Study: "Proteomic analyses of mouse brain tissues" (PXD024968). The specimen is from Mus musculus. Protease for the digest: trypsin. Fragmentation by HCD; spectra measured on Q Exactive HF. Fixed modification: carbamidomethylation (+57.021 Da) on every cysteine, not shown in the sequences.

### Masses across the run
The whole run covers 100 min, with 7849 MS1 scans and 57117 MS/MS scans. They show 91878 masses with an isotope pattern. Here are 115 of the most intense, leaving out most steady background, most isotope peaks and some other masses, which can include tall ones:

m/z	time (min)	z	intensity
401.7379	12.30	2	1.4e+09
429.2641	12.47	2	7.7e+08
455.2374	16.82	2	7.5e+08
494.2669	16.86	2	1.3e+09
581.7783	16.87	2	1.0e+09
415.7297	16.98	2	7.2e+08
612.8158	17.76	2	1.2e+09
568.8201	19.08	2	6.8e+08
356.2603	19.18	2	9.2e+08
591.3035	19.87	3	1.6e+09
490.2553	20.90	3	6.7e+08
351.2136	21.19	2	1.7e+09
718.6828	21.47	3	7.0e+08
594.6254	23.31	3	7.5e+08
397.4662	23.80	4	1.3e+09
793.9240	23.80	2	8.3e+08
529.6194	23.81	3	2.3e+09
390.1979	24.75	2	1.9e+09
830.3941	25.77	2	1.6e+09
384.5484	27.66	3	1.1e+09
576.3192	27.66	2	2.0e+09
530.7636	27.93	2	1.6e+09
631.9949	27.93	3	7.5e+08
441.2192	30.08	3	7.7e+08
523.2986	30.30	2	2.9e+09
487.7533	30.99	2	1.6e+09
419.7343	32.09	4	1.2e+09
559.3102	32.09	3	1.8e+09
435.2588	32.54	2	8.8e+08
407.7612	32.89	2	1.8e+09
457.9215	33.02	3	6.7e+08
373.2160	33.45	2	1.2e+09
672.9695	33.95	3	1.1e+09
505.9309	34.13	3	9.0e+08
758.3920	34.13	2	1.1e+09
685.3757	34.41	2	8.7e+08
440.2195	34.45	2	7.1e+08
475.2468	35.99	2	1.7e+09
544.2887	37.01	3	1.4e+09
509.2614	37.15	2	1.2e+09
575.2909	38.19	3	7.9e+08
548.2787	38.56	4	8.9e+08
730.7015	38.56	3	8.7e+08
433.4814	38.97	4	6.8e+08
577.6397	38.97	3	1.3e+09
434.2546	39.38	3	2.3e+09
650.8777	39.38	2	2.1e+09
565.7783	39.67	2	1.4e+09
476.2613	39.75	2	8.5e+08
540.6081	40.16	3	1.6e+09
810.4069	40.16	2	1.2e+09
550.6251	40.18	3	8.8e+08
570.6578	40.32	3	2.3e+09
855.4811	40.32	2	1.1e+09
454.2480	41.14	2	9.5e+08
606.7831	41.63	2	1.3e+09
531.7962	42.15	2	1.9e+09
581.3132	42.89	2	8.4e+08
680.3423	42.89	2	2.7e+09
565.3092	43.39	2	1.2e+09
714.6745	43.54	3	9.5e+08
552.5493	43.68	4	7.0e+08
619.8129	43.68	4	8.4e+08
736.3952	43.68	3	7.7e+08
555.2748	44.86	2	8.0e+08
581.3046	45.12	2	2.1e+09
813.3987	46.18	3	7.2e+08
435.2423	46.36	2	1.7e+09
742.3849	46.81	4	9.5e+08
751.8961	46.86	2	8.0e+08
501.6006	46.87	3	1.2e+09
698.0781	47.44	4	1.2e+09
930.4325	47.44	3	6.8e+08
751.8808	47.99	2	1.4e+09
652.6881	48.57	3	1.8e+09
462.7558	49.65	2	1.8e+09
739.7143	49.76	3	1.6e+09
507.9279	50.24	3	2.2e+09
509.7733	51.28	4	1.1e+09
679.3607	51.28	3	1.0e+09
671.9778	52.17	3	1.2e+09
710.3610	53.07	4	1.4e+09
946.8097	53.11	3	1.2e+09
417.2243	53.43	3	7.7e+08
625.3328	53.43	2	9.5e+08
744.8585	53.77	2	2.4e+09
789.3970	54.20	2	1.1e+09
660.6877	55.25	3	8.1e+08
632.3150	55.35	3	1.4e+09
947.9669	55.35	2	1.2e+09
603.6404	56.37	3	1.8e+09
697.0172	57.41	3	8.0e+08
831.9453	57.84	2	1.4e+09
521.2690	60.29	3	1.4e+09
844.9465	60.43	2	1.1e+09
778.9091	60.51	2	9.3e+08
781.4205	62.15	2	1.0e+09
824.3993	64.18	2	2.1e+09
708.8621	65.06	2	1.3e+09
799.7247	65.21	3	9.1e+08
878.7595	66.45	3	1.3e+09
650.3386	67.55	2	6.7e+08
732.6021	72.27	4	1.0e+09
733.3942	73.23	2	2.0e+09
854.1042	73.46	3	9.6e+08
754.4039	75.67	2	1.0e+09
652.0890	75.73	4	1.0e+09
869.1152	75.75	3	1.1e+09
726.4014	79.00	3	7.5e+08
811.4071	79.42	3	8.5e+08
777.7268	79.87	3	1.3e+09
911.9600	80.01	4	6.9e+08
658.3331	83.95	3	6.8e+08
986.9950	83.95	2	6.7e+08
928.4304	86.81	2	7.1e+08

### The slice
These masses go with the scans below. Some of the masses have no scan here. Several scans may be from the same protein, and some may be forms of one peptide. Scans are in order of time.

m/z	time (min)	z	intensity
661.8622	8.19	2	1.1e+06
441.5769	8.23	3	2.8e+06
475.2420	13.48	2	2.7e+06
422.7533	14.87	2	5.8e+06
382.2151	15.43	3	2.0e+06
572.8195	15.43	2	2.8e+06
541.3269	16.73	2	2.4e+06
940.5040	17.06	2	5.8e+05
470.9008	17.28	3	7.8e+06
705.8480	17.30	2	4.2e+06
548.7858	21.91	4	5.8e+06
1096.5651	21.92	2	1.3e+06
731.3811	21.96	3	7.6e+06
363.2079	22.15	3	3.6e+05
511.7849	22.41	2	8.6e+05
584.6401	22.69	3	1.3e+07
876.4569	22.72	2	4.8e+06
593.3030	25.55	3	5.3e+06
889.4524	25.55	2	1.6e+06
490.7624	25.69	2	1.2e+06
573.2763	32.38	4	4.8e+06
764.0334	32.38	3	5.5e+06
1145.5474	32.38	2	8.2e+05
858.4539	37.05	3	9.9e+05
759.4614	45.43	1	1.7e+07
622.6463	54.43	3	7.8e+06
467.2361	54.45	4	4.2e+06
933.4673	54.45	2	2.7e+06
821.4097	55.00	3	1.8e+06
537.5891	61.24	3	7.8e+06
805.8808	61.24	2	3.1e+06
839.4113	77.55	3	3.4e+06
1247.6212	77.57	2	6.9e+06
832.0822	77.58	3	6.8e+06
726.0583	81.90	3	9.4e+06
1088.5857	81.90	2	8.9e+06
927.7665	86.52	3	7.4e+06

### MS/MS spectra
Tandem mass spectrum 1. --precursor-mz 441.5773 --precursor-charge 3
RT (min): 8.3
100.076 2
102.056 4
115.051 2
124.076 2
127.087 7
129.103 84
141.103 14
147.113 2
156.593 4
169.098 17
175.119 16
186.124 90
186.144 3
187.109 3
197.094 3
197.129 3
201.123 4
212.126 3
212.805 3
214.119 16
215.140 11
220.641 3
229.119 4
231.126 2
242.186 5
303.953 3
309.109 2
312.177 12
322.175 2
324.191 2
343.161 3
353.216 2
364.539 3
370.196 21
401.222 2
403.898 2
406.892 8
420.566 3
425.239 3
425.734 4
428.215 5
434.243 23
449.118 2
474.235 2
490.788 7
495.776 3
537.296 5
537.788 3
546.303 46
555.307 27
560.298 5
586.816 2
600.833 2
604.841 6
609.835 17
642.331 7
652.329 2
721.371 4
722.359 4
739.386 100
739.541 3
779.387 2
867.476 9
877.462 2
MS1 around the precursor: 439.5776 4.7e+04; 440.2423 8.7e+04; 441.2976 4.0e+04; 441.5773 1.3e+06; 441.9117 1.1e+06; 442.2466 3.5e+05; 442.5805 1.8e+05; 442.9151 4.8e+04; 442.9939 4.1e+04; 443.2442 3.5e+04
Assignment: NVEIKPSDKHR
Confidence in the match: near certain
Also possible: none
Identified fragments:
102.056	imm. E
156.593	y2 2+
175.119	y1
186.124	a2
197.094	b2-NH3
201.123	int(VE-CO)
212.126	y3-NH3 2+
214.119	b2
220.641	y3 2+
229.119	int(VE)
242.186	int(IK)
312.177	y2
343.161	b3
370.196	y6 2+
425.239	y7-H2O 2+
425.734	y7-NH3 2+
428.215	int(KPSD)
434.243	y7 2+
490.788	y8 2+
537.296	y4-H2O
546.303	y9-H2O 2+
555.307	y4
604.841	y10 2+
642.331	y5
721.371	y6-H2O
722.359	y6-NH3
739.386	y6
867.476	y7

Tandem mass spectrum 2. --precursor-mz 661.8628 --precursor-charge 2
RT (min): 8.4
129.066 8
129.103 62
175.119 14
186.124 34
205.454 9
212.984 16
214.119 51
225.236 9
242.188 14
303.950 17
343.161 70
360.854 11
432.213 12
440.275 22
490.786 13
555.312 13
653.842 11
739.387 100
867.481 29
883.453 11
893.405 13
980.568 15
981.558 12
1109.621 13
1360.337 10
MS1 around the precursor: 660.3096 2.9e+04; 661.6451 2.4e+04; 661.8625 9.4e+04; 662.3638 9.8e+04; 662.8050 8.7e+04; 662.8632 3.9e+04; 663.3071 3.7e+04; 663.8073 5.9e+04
Same neutral mass as scan 1, at another charge and at about the same time. Recurring here: scan 1's b2, b3, y1, y6, y7 and y8 2+.
Assignment: NVEIKPSDKHR
Confidence in the match: near certain
Also possible: none
Identified fragments:
175.119	y1
186.124	a2
214.119	b2
242.188	int(IK)
343.161	b3
440.275	y3
490.786	y8 2+
555.312	y9 2+
739.387	y6
867.481	y7
883.453	b8
980.568	y8
1109.621	y9

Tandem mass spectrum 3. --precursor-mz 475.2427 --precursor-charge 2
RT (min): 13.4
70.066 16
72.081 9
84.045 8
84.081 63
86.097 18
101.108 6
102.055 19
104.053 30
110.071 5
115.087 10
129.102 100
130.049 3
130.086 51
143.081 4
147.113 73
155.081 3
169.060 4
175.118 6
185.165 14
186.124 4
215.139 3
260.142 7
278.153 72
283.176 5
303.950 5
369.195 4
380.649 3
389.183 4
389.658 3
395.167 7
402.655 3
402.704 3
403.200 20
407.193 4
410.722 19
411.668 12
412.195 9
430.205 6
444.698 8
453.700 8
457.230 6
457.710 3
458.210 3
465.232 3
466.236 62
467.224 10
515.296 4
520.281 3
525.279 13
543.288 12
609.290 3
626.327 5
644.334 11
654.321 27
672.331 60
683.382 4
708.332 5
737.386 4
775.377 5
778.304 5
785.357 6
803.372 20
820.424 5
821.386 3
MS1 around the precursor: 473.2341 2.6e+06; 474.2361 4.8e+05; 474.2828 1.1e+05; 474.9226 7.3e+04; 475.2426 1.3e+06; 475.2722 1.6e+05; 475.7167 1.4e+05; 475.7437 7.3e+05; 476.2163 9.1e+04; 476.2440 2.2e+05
Assignment: EGSRLEMK
Confidence in the match: near certain
Also possible: none
Identified fragments:
84.045	imm. E-H2O
84.081	imm. K-NH3
86.097	imm. L/I
101.108	imm. K
102.055	a1
104.053	imm. M
129.102	y1-H2O
130.086	y1-NH3
147.113	y1
169.060	b2-H2O
260.142	y2-H2O
278.153	y2
389.183	y3-H2O
407.193	y3
410.722	y7 2+
412.195	b4-H2O
430.205	b4
466.236	precursor-H2O 2+
515.296	a5
520.281	y4
525.279	b5-H2O
543.288	b5
644.334	a6
654.321	b6-H2O
672.331	b6
775.377	a7
785.357	b7-H2O
803.372	b7

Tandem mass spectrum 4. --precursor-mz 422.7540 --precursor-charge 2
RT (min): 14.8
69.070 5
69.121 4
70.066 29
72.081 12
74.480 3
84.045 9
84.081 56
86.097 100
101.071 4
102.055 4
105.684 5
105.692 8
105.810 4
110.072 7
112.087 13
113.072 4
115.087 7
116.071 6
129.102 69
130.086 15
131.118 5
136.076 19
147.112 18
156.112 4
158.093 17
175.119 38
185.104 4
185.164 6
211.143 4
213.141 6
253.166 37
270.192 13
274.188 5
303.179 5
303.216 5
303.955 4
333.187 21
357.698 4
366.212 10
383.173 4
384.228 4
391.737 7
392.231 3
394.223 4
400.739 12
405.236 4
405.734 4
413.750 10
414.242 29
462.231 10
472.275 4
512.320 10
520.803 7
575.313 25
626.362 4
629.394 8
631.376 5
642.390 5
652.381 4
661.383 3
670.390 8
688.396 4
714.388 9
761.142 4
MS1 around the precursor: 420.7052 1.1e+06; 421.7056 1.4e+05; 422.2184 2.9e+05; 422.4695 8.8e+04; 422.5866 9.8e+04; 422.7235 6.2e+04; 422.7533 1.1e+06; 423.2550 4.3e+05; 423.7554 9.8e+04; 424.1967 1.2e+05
Assignment: IRIEGTR
Confidence in the match: near certain
Also possible: none
Identified fragments:
84.045	imm. E-H2O
86.097	imm. L/I
102.055	imm. E
112.087	imm. R-NH3
158.093	y1-NH3
175.119	y1
253.166	b2-NH3
270.192	b2
333.187	y3
357.698	y6-NH3 2+
366.212	y6 2+
413.750	precursor-H2O 2+
414.242	precursor-NH3 2+
462.231	y4
512.320	b4
575.313	y5
642.390	a6
652.381	b6-H2O
670.390	b6
714.388	y6-NH3

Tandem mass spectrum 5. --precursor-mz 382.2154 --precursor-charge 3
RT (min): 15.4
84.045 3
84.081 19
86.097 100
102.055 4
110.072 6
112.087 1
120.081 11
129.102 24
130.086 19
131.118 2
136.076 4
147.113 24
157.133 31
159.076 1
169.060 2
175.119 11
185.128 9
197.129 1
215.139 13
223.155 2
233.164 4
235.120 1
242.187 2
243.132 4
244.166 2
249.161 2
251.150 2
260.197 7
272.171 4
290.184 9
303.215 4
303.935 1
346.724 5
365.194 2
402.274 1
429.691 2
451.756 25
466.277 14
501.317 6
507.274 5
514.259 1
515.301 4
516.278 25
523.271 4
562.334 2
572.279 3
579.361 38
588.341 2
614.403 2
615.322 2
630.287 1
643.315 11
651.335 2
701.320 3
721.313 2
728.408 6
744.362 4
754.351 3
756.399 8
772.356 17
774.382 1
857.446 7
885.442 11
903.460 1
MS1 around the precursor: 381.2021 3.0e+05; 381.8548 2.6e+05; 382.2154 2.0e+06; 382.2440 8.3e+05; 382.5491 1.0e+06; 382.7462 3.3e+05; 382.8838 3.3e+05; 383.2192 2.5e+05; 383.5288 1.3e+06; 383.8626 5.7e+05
Assignment: IEGTRGEAALK
Confidence in the match: near certain
Also possible: none
Identified fragments:
84.045	imm. E-H2O
84.081	imm. K-NH3
86.097	imm. L/I
102.055	imm. E
112.087	imm. R-NH3
129.102	y1-H2O
130.086	y1-NH3
147.113	y1
157.133	int(AL-CO)
159.076	int(GT)
185.128	int(AL)
215.139	a2
242.187	y2-H2O
243.132	b2
260.197	y2
402.274	y4
451.756	y9 2+
507.274	y10-H2O 2+
516.278	y10 2+
588.341	y6
857.446	a9
885.442	b9

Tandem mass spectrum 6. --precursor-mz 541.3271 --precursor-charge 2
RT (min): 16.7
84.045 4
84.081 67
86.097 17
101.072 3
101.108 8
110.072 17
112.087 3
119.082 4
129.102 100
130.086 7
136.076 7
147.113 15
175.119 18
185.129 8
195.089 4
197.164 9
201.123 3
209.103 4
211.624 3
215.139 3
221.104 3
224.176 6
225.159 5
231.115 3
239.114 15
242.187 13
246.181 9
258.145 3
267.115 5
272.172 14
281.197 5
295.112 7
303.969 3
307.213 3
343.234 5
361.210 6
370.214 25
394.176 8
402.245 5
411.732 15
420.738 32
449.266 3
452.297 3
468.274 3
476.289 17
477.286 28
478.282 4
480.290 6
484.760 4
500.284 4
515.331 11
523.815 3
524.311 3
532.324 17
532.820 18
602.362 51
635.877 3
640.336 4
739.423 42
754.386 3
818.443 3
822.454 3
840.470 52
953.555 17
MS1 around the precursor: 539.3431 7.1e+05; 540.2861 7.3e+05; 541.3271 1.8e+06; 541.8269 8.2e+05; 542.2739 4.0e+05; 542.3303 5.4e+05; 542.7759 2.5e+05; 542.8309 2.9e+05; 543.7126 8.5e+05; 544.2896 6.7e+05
Assignment: KLTHSLNIR
Confidence in the match: near certain
Also possible: none
Identified fragments:
84.081	imm. K-NH3
86.097	imm. L/I
101.108	a1
110.072	imm. H
112.087	imm. R-NH3
175.119	y1
201.123	int(SL)
215.139	int(LT)
221.104	int(TH-H2O)
224.176	b2-H2O
225.159	b2-NH3
239.114	int(TH)
242.187	b2
343.234	b3
361.210	y6-H2O 2+
370.214	y6 2+
402.245	y3
411.732	y7-H2O 2+
420.738	y7 2+
452.297	a4
468.274	y8-H2O 2+
477.286	y8 2+
480.290	b4
515.331	y4
532.324	precursor-H2O 2+
532.820	precursor-NH3 2+
602.362	y5
739.423	y6
822.454	y7-H2O
840.470	y7
953.555	y8

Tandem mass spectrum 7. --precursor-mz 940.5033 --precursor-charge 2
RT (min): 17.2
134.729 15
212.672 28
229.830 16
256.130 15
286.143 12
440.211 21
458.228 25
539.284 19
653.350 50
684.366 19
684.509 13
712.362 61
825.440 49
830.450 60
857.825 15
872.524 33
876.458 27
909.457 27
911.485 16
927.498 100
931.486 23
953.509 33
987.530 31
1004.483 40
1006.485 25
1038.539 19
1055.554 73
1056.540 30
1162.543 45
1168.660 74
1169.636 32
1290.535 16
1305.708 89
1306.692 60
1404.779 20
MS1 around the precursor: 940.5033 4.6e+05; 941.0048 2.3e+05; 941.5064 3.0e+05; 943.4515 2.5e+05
Assignment: TTTTAVHIQPAQEQARK
Confidence in the match: very likely
Also possible: none
Identified fragments:
286.143	b3-H2O
458.228	b5-H2O
653.350	y11 2+
684.366	a7
712.362	b7
825.440	b8
830.450	y7
927.498	y8
931.486	precursor-H2O 2+
953.509	b9
1038.539	y9-NH3
1055.554	y9
1168.660	y10
1305.708	y11
1404.779	y12

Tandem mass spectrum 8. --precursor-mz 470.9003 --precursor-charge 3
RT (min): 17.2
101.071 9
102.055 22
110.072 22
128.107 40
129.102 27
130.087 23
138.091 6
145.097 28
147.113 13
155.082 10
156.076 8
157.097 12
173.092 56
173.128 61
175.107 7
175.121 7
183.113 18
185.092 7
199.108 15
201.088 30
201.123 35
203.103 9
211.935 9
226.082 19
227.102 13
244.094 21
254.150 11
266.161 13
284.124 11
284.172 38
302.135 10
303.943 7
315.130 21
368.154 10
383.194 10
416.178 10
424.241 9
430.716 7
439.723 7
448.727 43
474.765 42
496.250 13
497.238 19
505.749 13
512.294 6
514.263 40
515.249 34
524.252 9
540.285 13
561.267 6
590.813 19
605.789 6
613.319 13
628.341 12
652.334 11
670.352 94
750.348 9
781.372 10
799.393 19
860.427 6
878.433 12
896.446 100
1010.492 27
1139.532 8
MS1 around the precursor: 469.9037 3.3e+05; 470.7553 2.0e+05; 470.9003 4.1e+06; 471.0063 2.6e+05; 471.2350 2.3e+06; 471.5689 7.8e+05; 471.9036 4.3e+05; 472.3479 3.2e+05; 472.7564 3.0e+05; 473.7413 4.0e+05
Assignment: VTAENPEGVTEHK
Confidence in the match: near certain
Also possible: none
Identified fragments:
102.055	imm. E
110.072	imm. H
129.102	y1-H2O
130.087	y1-NH3
145.097	int(TA-CO)
147.113	y1
155.082	int(TA-H2O)
157.097	int(GV)
173.092	int(TA)
173.128	a2
183.113	b2-H2O
199.108	int(PE-CO)
201.088	int(AE)
201.123	b2
226.082	int(EN-H2O)
227.102	int(PE)
244.094	int(EN)
254.150	b3-H2O
266.161	y2-H2O
284.124	int(PEG)
284.172	y2
302.135	int(TAE)
315.130	int(AEN)
368.154	int(TEH)
383.194	b4-H2O
416.178	int(TAEN)
439.723	y8-H2O 2+
448.727	y8 2+
496.250	y4-H2O
497.238	b5-H2O
505.749	y9 2+
514.263	y4
515.249	b5
561.267	y10-H2O 2+
605.789	y11 2+
670.352	y6
799.393	y7
878.433	y8-H2O
896.446	y8
1010.492	y9
1139.532	y10

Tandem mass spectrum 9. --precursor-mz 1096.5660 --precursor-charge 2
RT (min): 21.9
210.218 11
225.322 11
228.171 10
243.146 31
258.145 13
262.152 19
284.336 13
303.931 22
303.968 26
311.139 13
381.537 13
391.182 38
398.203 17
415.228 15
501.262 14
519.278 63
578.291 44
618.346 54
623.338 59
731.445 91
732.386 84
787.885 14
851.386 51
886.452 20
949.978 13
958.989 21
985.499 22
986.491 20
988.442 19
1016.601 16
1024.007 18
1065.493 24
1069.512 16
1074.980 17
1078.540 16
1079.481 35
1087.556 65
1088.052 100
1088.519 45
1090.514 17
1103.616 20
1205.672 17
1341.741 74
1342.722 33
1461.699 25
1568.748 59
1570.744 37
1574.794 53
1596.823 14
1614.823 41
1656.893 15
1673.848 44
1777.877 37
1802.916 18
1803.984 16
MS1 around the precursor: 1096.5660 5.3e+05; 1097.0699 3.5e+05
Assignment: ATNKYGTDHTSATLIVKDEK
Confidence in the match: near certain
Also possible: none
Identified fragments:
228.171	int(VK)
243.146	int(NK)
258.145	y2-H2O
391.182	y3
398.203	b4-NH3
415.228	b4
501.262	y4-H2O
519.278	y4
578.291	b5
618.346	y5
787.885	b15 2+
851.386	b8
949.978	b18-H2O 2+
958.989	b18 2+
988.442	b9
1016.601	y9
1087.556	precursor-H2O 2+
1088.052	precursor-NH3 2+
1103.616	y10
1341.741	y12
1461.699	b14
1574.794	b15
1596.823	y15-H2O
1614.823	y15
1673.848	b16
1777.877	y16

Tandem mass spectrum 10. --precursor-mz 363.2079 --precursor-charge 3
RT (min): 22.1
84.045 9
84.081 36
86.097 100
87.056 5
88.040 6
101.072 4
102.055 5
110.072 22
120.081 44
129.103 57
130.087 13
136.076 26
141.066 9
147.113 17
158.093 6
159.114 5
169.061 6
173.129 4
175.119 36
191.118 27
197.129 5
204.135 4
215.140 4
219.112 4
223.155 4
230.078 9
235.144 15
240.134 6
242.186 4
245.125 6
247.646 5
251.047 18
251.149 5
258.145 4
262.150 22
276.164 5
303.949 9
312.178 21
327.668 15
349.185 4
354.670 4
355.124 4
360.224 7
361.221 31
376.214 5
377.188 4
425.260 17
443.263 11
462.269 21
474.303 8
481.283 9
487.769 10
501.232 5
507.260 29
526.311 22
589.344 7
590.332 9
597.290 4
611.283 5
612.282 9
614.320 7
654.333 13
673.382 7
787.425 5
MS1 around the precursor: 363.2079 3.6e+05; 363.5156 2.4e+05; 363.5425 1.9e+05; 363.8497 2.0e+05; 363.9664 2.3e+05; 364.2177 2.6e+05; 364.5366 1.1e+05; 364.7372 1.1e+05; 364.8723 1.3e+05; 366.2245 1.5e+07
Assignment: IKEQDLVSR
Confidence in the match: near certain
Also possible: none
Identified fragments:
84.045	imm. E-H2O
84.081	imm. K-NH3
86.097	imm. L/I
88.040	imm. D
101.072	imm. Q
102.055	imm. E
158.093	y1-NH3
175.119	y1
242.186	b2
245.125	y2-NH3
262.150	y2
361.221	y3
474.303	y4
481.283	b4-H2O
487.769	y8 2+
501.232	int(KEQD)
597.290	b5-NH3
614.320	b5

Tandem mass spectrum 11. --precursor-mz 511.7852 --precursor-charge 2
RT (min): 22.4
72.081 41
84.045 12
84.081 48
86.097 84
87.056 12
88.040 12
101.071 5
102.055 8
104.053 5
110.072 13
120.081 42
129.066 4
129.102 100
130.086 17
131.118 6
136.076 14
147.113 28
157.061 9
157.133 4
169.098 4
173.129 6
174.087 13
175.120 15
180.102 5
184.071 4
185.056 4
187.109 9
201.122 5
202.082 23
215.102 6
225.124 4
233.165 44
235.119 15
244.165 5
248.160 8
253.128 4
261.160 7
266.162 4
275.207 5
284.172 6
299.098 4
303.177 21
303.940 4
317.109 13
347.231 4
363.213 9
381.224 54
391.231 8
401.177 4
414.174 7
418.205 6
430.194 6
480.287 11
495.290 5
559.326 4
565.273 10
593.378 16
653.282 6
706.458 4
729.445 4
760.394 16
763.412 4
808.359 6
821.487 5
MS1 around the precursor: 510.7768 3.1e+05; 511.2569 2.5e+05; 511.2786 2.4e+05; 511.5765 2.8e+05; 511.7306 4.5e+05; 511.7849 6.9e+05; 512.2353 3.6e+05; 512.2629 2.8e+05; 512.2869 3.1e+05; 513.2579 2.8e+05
Assignment: NSDIIVPHK
Confidence in the match: near certain
Also possible: none
Identified fragments:
72.081	imm. V
84.081	imm. K-NH3
86.097	imm. L/I
87.056	a1
88.040	imm. D
110.072	imm. H
129.102	y1-H2O
130.086	y1-NH3
147.113	y1
174.087	a2
184.071	b2-H2O
185.056	b2-NH3
202.082	b2
235.119	int(PH)
266.162	y2-H2O
284.172	y2
299.098	b3-H2O
317.109	b3
363.213	y3-H2O
381.224	y3
430.194	b4
593.378	y5
706.458	y6
821.487	y7

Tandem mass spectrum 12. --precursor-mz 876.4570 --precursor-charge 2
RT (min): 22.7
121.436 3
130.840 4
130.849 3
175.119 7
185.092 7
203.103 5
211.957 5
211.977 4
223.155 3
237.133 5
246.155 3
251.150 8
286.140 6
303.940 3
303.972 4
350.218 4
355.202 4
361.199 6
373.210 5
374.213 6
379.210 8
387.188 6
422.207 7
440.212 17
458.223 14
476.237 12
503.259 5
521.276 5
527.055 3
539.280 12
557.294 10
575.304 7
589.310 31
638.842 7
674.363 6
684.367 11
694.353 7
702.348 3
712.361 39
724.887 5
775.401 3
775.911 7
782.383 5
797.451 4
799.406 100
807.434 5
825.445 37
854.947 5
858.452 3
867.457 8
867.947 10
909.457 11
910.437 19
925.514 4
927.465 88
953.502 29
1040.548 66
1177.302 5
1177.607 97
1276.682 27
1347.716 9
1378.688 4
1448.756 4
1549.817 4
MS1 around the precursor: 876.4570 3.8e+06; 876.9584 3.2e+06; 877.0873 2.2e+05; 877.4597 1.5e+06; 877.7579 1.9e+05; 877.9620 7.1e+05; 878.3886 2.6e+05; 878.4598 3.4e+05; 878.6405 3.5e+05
Relative to scan 7, the neutral mass is about 128.09 Da lighter. Recurring here: that scan's b7, b8 and b9. Shifted by that mass: that scan's y7 to 702.348 (y6 here), y8 to 799.406 (y7 here), y9 to 927.465 (y8 here), y10 to 1040.548 (y9 here), y11 to 1177.607 (y10 here).
Assignment: TTTTAVHIQPAQEQAR
Confidence in the match: near certain
Also possible: none
Identified fragments:
175.119	y1
185.092	b2-H2O
203.103	b2
223.155	int(HI-CO)
237.133	int(VH)
246.155	y2
251.150	int(HI)
286.140	b3-H2O
350.218	int(VHI)
373.210	int(TTAV)
374.213	y3
379.210	int(HIQ)
387.188	b4-H2O
458.223	b5-H2O
476.237	b5
503.259	y4
557.294	b6-H2O
575.304	b6
589.310	y10 2+
638.842	y11 2+
674.363	y12 2+
684.367	a7
694.353	b7-H2O
702.348	y6
712.361	b7
724.887	y13 2+
775.401	y14 2+
782.383	y7-NH3
797.451	a8
799.406	y7
807.434	b8-H2O
825.445	b8
867.457	precursor-H2O 2+
867.947	precursor-NH3 2+
909.457	y8-H2O
910.437	y8-NH3
925.514	a9
927.465	y8
953.502	b9
1040.548	y9
1177.607	y10
1276.682	y11
1347.716	y12
1378.688	b13
1448.756	y13
1549.817	y14

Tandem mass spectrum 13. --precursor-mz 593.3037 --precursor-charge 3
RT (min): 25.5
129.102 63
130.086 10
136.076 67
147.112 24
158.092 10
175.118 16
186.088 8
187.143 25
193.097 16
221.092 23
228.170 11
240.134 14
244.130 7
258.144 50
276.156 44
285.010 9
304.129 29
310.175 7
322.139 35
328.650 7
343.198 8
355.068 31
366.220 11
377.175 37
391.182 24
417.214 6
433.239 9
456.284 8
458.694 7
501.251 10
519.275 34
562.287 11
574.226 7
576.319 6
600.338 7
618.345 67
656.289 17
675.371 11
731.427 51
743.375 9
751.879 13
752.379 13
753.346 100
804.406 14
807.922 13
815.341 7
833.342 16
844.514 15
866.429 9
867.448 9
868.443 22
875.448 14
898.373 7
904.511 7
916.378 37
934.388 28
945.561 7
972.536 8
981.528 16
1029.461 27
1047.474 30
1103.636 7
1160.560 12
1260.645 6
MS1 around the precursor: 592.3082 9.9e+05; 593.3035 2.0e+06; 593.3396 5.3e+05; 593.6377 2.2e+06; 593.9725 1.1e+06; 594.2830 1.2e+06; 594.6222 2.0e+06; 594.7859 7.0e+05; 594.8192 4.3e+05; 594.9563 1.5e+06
Against scan 9, the neutral mass is about 414.23 Da lighter. The peaks in common include scan 9's y3, y4, y5 and y10. Shifted by that mass, divided by the ion's charge: scan 9's b9 to 574.226 (b5 here), b14 to 1047.474 (b10 here), b15 to 1160.560 (b11 here), b18 2+ to 751.879 (b14 2+ here).
Assignment: YGTDHTSATLIVKDEK
Confidence in the match: near certain
Also possible: none
Identified fragments:
129.102	y1-H2O
130.086	y1-NH3
136.076	imm. Y
147.112	y1
193.097	a2
221.092	b2
228.170	int(VK)
244.130	int(KD)
258.144	y2-H2O
276.156	y2
304.129	b3-H2O
322.139	b3
343.198	int(VKD)
366.220	y6 2+
391.182	y3
456.284	int(IVKD)
458.694	b9-H2O 2+
519.275	y4
574.226	b5
600.338	y5-H2O
618.345	y5
731.427	y6
751.879	b14 2+
752.379	b14 2+ M+1
807.922	y15 2+
833.342	b8
844.514	y7
916.378	b9-H2O
934.388	b9
945.561	y8
1029.461	b10-H2O
1047.474	b10
1103.636	y10
1160.560	b11

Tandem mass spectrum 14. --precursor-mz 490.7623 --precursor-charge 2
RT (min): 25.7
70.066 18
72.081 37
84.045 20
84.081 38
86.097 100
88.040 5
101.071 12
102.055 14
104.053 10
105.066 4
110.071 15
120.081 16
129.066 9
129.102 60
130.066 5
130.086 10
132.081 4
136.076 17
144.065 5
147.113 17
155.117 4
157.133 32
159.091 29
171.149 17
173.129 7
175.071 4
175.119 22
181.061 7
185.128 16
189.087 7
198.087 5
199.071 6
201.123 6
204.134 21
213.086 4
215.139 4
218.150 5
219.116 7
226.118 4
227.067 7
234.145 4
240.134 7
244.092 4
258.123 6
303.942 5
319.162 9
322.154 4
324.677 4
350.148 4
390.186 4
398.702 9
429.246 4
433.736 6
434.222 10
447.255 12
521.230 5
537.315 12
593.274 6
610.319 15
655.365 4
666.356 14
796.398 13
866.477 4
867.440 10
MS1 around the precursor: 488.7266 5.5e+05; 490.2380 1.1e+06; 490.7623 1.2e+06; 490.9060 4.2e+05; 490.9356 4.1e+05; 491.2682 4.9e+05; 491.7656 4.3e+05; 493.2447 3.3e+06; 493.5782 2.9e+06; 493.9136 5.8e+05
Assignment: IAWYKDGK
Confidence in the match: near certain
Also possible: none
Identified fragments:
84.081	imm. K-NH3
86.097	imm. L/I
88.040	imm. D
129.102	y1-H2O
130.086	y1-NH3
136.076	imm. Y
147.113	y1
157.133	a2
159.091	imm. W
185.128	b2
204.134	y2
258.123	int(AW)
319.162	y3
322.154	int(WY-CO)
350.148	int(WY)
390.186	y6-NH3 2+
398.702	y6 2+
429.246	y4-H2O
434.222	y7 2+
447.255	y4
593.274	int(WYKD)
610.319	y5
796.398	y6
867.440	y7

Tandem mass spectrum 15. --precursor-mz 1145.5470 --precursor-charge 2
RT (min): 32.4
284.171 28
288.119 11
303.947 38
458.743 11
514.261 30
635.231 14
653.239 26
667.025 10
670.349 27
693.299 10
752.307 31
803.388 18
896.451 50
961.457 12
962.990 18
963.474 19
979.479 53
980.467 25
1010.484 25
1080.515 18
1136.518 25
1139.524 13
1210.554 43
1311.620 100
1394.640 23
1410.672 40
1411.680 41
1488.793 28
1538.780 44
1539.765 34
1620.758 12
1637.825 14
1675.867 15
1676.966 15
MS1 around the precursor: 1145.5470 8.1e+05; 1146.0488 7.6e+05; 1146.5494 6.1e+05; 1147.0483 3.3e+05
Relative to scan 8, this peptide measures about 879.40 Da heavier. Shared peaks include scan 8's y2, y4, y6, y8, y9 and y10. Shifted by that mass: that scan's b2 to 1080.515 (b10 here), b5 to 1394.640 (b13 here).
Assignment: SYDTGEVKVTAENPEGVTEHK
Confidence in the match: near certain
Also possible: none
Identified fragments:
284.171	y2
288.119	int(TGE)
514.261	y4
635.231	b6-H2O
653.239	b6
670.349	y6
752.307	b7
896.451	y8
961.457	b9-H2O
962.990	y18 2+
979.479	b9
1010.484	y9
1080.515	b10
1136.518	precursor-H2O 2+
1139.524	y10
1210.554	y11
1311.620	y12
1394.640	b13
1410.672	y13
1411.680	y13 M+1
1538.780	y14
1620.758	b15
1637.825	y15

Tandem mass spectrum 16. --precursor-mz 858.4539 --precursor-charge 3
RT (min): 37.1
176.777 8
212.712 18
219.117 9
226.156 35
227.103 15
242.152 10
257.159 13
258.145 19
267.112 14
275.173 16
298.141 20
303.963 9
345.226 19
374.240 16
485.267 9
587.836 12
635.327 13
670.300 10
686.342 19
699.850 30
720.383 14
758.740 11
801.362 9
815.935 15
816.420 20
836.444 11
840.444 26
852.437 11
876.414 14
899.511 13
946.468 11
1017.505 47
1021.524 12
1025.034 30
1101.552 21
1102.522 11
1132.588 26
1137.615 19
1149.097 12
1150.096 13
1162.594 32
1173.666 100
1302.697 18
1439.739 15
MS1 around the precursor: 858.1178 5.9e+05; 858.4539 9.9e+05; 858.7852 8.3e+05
Assignment: APEPKPEFHVHEPGKLQFEVQK picked at isotope +2
Confidence in the match: very likely
Also possible: none
Identified fragments:
226.156	int(PK)
227.103	int(PE)
242.152	int(LQ)
258.145	y2-NH3
267.112	int(HE)
275.173	y2
298.141	b3
374.240	y3
485.267	y4-H2O
635.327	b11 2+
699.850	b12 2+
720.383	y12 2+
758.740	y19 3+
1025.034	y17 2+
1132.588	b10
1137.615	y19 2+
1149.097	b20 2+
1173.666	y10
1302.697	y11

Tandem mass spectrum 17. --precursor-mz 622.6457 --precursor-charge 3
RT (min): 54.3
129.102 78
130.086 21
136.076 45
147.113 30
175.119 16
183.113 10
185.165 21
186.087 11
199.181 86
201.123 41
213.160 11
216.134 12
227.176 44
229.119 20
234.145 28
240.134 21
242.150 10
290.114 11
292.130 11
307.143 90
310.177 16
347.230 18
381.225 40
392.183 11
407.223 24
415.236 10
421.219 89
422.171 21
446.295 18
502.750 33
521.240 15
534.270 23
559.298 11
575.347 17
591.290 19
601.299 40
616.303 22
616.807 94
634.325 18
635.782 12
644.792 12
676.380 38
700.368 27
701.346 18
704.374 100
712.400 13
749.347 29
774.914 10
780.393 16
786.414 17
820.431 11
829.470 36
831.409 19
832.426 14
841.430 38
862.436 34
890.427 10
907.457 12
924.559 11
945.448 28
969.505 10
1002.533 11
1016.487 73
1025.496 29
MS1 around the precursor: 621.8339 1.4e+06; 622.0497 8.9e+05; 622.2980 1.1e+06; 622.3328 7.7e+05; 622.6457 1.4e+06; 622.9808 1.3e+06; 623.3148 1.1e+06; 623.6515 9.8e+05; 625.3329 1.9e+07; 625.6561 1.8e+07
Assignment: VRYDGIHYLDIVDCK
Confidence in the match: near certain
Also possible: none
Identified fragments:
129.102	y1-H2O
130.086	y1-NH3
136.076	imm. Y
147.113	y1
185.165	int(IV-CO)
201.123	int(LD-CO)
213.160	int(IV)
229.119	int(LD)
290.114	y2-NH3
307.143	y2
392.183	int(YLD)
421.219	b7 2+
422.171	y3
502.750	b8 2+
521.240	y4
534.270	b4
559.298	b9 2+
591.290	b5
616.807	b10 2+
634.325	y5
676.380	a6
704.374	b6
749.347	y6
780.393	b13 2+
841.430	b7
862.436	y7
1025.496	y8

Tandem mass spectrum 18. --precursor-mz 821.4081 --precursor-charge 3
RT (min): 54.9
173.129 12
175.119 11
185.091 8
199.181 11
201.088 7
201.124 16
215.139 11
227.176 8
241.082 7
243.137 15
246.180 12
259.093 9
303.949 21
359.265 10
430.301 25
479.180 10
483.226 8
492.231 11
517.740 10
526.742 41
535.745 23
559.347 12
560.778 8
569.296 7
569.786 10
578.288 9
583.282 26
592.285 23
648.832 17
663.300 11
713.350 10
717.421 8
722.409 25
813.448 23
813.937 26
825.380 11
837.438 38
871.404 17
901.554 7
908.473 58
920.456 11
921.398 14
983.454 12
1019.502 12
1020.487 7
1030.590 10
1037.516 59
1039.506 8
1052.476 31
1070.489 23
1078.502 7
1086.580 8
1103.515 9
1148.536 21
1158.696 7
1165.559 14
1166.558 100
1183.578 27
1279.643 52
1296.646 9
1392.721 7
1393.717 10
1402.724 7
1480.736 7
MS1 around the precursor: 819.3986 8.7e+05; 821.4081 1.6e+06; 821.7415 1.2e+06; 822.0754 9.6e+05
Assignment: NKHGETSASASLLEEADYEALVK
Confidence in the match: near certain
Also possible: none
Identified fragments:
173.129	int(SL-CO)
199.181	int(LL-CO)
201.088	int(EA)
201.124	int(SL)
227.176	int(LL)
241.082	int(EE-H2O)
246.180	y2
259.093	int(EE)
359.265	y3
430.301	y4
479.180	int(EADY)
483.226	b10-H2O 2+
492.231	b10 2+
526.742	b11-H2O 2+
535.745	b11 2+
559.347	y5
583.282	b12-H2O 2+
592.285	b12 2+
648.832	b13 2+
713.350	b14 2+
722.409	y6
825.380	b8
837.438	y7
908.473	y8
983.454	b10
1019.502	y9-H2O
1020.487	y9-NH3
1037.516	y9
1052.476	b20 2+
1070.489	b11
1148.536	y10-H2O
1165.559	b12-H2O
1166.558	y10
1183.578	b12
1279.643	y11
1296.646	b13
1392.721	y12
1393.717	y12 M+1

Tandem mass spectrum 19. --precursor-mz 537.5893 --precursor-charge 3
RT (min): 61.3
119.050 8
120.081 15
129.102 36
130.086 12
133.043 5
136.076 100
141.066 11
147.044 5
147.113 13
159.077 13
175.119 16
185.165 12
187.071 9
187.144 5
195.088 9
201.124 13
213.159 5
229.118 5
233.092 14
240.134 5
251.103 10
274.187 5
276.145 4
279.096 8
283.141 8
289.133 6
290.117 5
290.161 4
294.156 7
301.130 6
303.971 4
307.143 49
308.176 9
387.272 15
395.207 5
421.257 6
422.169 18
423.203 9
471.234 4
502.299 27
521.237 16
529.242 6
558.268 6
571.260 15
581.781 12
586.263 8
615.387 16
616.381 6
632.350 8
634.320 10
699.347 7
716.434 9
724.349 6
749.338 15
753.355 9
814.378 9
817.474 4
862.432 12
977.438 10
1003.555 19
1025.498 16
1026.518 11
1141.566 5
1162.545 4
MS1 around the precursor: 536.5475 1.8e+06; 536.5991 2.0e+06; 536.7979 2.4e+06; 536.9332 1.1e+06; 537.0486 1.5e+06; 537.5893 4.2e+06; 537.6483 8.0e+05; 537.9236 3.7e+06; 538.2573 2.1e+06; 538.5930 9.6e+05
Relative to scan 17, this peptide measures about 255.17 Da lighter. Shared peaks include that scan's y1, y2, y3, y4, y5, y7 and y8. Shifted by that mass: scan 17's b4 to 279.096 (b2 here), b7 to 586.263 (b5 here).
Assignment: YDGIHYLDIVDCK
Confidence in the match: near certain
Also possible: none
Identified fragments:
129.102	y1-H2O
130.086	y1-NH3
133.043	imm. C(cam)
136.076	imm. Y
147.113	y1
185.165	int(IV-CO)
201.124	int(LD-CO)
213.159	int(IV)
229.118	int(LD)
251.103	a2
279.096	b2
289.133	y2-H2O
290.117	y2-NH3
301.130	int(HY)
307.143	y2
422.169	y3
423.203	y7-NH3 2+
471.234	int(GIHY)
521.237	y4
529.242	int(HYLD)
558.268	a5
581.781	y9 2+
586.263	b5
634.320	y5
724.349	y12 2+
862.432	y7
977.438	b8
1025.498	y8
1162.545	y9

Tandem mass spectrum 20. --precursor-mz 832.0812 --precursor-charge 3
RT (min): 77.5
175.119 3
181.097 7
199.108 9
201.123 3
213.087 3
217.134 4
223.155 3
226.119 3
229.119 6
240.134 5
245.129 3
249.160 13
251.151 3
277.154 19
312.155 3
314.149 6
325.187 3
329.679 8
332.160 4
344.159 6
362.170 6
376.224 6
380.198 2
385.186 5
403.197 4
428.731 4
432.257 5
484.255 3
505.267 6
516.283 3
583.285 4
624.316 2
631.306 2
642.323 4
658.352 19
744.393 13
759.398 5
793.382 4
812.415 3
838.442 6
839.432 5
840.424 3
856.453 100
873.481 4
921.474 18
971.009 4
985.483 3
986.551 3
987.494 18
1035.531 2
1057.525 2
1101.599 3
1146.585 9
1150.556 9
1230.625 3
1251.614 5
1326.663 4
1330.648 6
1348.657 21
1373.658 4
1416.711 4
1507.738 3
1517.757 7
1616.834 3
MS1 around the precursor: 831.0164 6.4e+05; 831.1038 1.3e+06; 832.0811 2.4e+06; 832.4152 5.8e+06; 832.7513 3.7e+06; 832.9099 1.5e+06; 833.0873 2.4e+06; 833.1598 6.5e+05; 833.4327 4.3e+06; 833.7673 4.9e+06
Assignment: LYVEPAAPFSAPTYMPTPEAVSR
Confidence in the match: near certain
Also possible: none
Identified fragments:
175.119	y1
181.097	int(PT-H2O)
199.108	int(PT)
201.123	int(VE-CO)
217.134	int(PF-CO)
229.119	int(VE)
240.134	int(PAA)
245.129	int(PF)
249.160	a2
277.154	b2
314.149	int(PFS-H2O)
329.679	y6 2+
332.160	int(PFS)
344.159	int(PTY-H2O)
362.170	int(PTY)
376.224	b3
403.197	int(APFS)
428.731	y8 2+
432.257	y4
484.255	int(PAAPF)
505.267	b4
658.352	y6
744.393	b7
759.398	y7
838.442	y8-H2O
839.432	y8-NH3
856.453	y8
987.494	y9
1146.585	b11
1150.556	y10
1251.614	y11
1326.663	b13-H2O
1330.648	y12-H2O
1348.657	y12
1507.738	b14

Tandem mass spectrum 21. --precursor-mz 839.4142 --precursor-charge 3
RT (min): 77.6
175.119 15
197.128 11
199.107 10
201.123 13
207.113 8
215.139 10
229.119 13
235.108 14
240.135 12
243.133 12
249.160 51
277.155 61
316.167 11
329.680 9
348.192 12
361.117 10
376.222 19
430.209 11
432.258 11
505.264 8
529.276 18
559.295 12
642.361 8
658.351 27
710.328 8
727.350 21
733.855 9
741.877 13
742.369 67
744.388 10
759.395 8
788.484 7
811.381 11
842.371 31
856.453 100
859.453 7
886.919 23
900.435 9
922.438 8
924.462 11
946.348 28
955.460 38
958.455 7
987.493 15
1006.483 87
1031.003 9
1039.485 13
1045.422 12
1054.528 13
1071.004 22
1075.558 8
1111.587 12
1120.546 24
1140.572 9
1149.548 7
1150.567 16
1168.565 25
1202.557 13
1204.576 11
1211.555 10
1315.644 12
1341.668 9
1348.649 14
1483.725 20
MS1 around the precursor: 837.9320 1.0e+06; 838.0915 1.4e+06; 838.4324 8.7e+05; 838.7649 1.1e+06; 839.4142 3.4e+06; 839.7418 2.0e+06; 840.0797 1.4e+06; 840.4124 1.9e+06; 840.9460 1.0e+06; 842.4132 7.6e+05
Assignment: unassigned

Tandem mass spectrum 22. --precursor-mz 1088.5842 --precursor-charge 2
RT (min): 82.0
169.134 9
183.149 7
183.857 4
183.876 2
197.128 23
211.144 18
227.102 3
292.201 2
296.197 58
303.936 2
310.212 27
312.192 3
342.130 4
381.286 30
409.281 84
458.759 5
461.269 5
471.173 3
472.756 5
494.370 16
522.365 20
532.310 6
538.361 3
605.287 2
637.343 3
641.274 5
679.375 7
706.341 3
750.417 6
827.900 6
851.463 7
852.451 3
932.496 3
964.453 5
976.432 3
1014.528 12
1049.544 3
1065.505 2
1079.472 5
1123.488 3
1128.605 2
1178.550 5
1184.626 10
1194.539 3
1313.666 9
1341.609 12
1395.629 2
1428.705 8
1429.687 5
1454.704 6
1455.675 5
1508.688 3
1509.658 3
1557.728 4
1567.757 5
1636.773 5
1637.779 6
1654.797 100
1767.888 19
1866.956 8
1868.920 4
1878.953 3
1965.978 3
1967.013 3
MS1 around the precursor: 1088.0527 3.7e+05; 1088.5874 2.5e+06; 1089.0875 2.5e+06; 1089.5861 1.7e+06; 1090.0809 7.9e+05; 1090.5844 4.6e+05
Assignment: IPVVLPEDEGIYTAFASNIK
Confidence in the match: near certain
Also possible: none
Identified fragments:
169.134	int(PV-CO)
183.149	a2
197.128	int(PV)
211.144	b2
227.102	int(PE)
292.201	b3-H2O
296.197	int(PVV)
310.212	b3
342.130	int(PED)
381.286	a4
409.281	b4
461.269	y4
471.173	int(PEDE)
494.370	a5
522.365	b5
532.310	y5
641.274	int(PEDEGI)
679.375	y6
706.341	y13-NH3 2+
750.417	y7
827.900	y15 2+
851.463	y8
1014.528	y9
1049.544	b10
1184.626	y11
1313.666	y12
1428.705	y13
1557.728	y14
1636.773	y15-H2O
1637.779	y15-NH3
1654.797	y15
1767.888	y16
1866.956	y17
1965.978	y18
Apparently also in the isolation window: IGQPTLLLYVDAGAETMTQR (2+), giving y9 964.453, y10 1079.472, y11 1178.550, y12 1341.609, y17 1878.953

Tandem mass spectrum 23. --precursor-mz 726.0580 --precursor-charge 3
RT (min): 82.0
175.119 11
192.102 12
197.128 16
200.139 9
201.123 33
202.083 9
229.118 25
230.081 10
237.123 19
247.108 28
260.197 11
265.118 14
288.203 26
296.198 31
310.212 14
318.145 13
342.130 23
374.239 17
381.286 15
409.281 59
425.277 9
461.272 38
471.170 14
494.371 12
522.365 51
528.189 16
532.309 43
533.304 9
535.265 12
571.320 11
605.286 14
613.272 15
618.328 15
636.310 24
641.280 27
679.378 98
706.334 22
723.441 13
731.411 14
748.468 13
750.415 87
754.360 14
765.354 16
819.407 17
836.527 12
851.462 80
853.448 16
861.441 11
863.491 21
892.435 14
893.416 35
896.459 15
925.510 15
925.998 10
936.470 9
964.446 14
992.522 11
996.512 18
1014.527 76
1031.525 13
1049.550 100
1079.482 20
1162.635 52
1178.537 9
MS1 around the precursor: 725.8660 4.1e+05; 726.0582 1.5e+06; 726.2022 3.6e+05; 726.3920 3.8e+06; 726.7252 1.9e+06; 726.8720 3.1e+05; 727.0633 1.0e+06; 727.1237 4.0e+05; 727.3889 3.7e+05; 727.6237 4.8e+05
Same neutral mass as scan 22, in a different charge state and at about the same time. Recurring here: that scan's b5, b10, y4, y5, y6, y7, y8 and y9.
Assignment: IPVVLPEDEGIYTAFASNIK
Confidence in the match: near certain
Also possible: none
Identified fragments:
197.128	int(PV)
202.083	int(SN)
237.123	int(YT-CO)
247.108	int(YT-H2O)
260.197	y2
265.118	int(YT)
296.198	int(PVV)
310.212	b3
342.130	int(PED)
374.239	y3
381.286	a4
409.281	b4
461.272	y4
471.170	int(PEDE)
494.371	a5
522.365	b5
532.309	y5
641.280	int(PEDEGI)
679.378	y6
706.334	y13-NH3 2+
750.415	y7
851.462	y8
863.491	b8
992.522	b9
996.512	y9-H2O
1014.527	y9
1049.550	b10
1162.635	b11
Apparently also in the isolation window: IGQPTLLLYVDAGAETMTQR (3+), giving y1 175.119, y4 535.265, y5 636.310, b7 723.441, y6 765.354, b8 836.527, y8 893.416, y9 964.446, y10 1079.482

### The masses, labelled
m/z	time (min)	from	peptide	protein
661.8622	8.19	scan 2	NVEIKPSDKHR	Ttn
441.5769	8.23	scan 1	NVEIKPSDKHR	Ttn
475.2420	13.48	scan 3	EGSRLEMK	Ttn
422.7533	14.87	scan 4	IRIEGTR	Ttn
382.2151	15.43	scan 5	IEGTRGEAALK	Ttn
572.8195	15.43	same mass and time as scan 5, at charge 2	IEGTRGEAALK	Ttn
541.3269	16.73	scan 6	KLTHSLNIR	Ttn
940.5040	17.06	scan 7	TTTTAVHIQPAQEQARK	Ttn
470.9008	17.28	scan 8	VTAENPEGVTEHK	Ttn
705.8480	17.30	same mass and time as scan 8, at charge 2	VTAENPEGVTEHK	Ttn
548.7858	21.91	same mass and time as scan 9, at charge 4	ATNKYGTDHTSATLIVKDEK	Ttn
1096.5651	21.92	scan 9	ATNKYGTDHTSATLIVKDEK	Ttn
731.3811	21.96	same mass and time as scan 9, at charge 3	ATNKYGTDHTSATLIVKDEK	Ttn
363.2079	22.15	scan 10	IKEQDLVSR	Ttn
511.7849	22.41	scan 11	NSDIIVPHK	Ttn
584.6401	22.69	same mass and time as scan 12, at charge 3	TTTTAVHIQPAQEQAR	Ttn
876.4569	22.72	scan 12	TTTTAVHIQPAQEQAR	Ttn
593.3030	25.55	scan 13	YGTDHTSATLIVKDEK	Ttn
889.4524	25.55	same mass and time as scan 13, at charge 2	YGTDHTSATLIVKDEK	Ttn
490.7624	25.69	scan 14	IAWYKDGK	Ttn
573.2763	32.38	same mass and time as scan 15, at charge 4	SYDTGEVKVTAENPEGVTEHK	Ttn
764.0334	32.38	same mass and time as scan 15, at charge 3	SYDTGEVKVTAENPEGVTEHK	Ttn
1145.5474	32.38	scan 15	SYDTGEVKVTAENPEGVTEHK	Ttn
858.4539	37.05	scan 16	APEPKPEFHVHEPGKLQFEVQK picked at isotope +2	Ttn
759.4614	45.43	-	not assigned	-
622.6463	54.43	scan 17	VRYDGIHYLDIVDCK	Ttn
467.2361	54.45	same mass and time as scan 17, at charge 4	VRYDGIHYLDIVDCK	Ttn
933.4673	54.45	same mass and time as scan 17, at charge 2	VRYDGIHYLDIVDCK	Ttn
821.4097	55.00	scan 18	NKHGETSASASLLEEADYEALVK	Ttn
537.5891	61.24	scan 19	YDGIHYLDIVDCK	Ttn
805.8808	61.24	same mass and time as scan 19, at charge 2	YDGIHYLDIVDCK	Ttn
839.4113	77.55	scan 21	not assigned	-
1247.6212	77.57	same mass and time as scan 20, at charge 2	LYVEPAAPFSAPTYMPTPEAVSR	Ttn
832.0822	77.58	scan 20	LYVEPAAPFSAPTYMPTPEAVSR	Ttn
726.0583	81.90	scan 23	IPVVLPEDEGIYTAFASNIK	Ttn
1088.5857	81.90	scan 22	IPVVLPEDEGIYTAFASNIK	Ttn
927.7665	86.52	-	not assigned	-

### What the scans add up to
- Scans 1, 2, 3, 4, 5, 6, 7, 8, 9, 10, 11, 12, 13, 14, 15, 16, 17, 18, 19, 20, 22 and 23: 20 peptides of Titin (Ttn, A2ASS6). These scans cover residues 452-468, 621-629, 1162-1184, 1324-1331, 1353-1372, 1381-1403, 1575-1582, 1598-1606, 1610-1622, 1785-1804, 1895-1930, 1948-1969, 2837-2847 and 3026-3034 of its 35213 residues.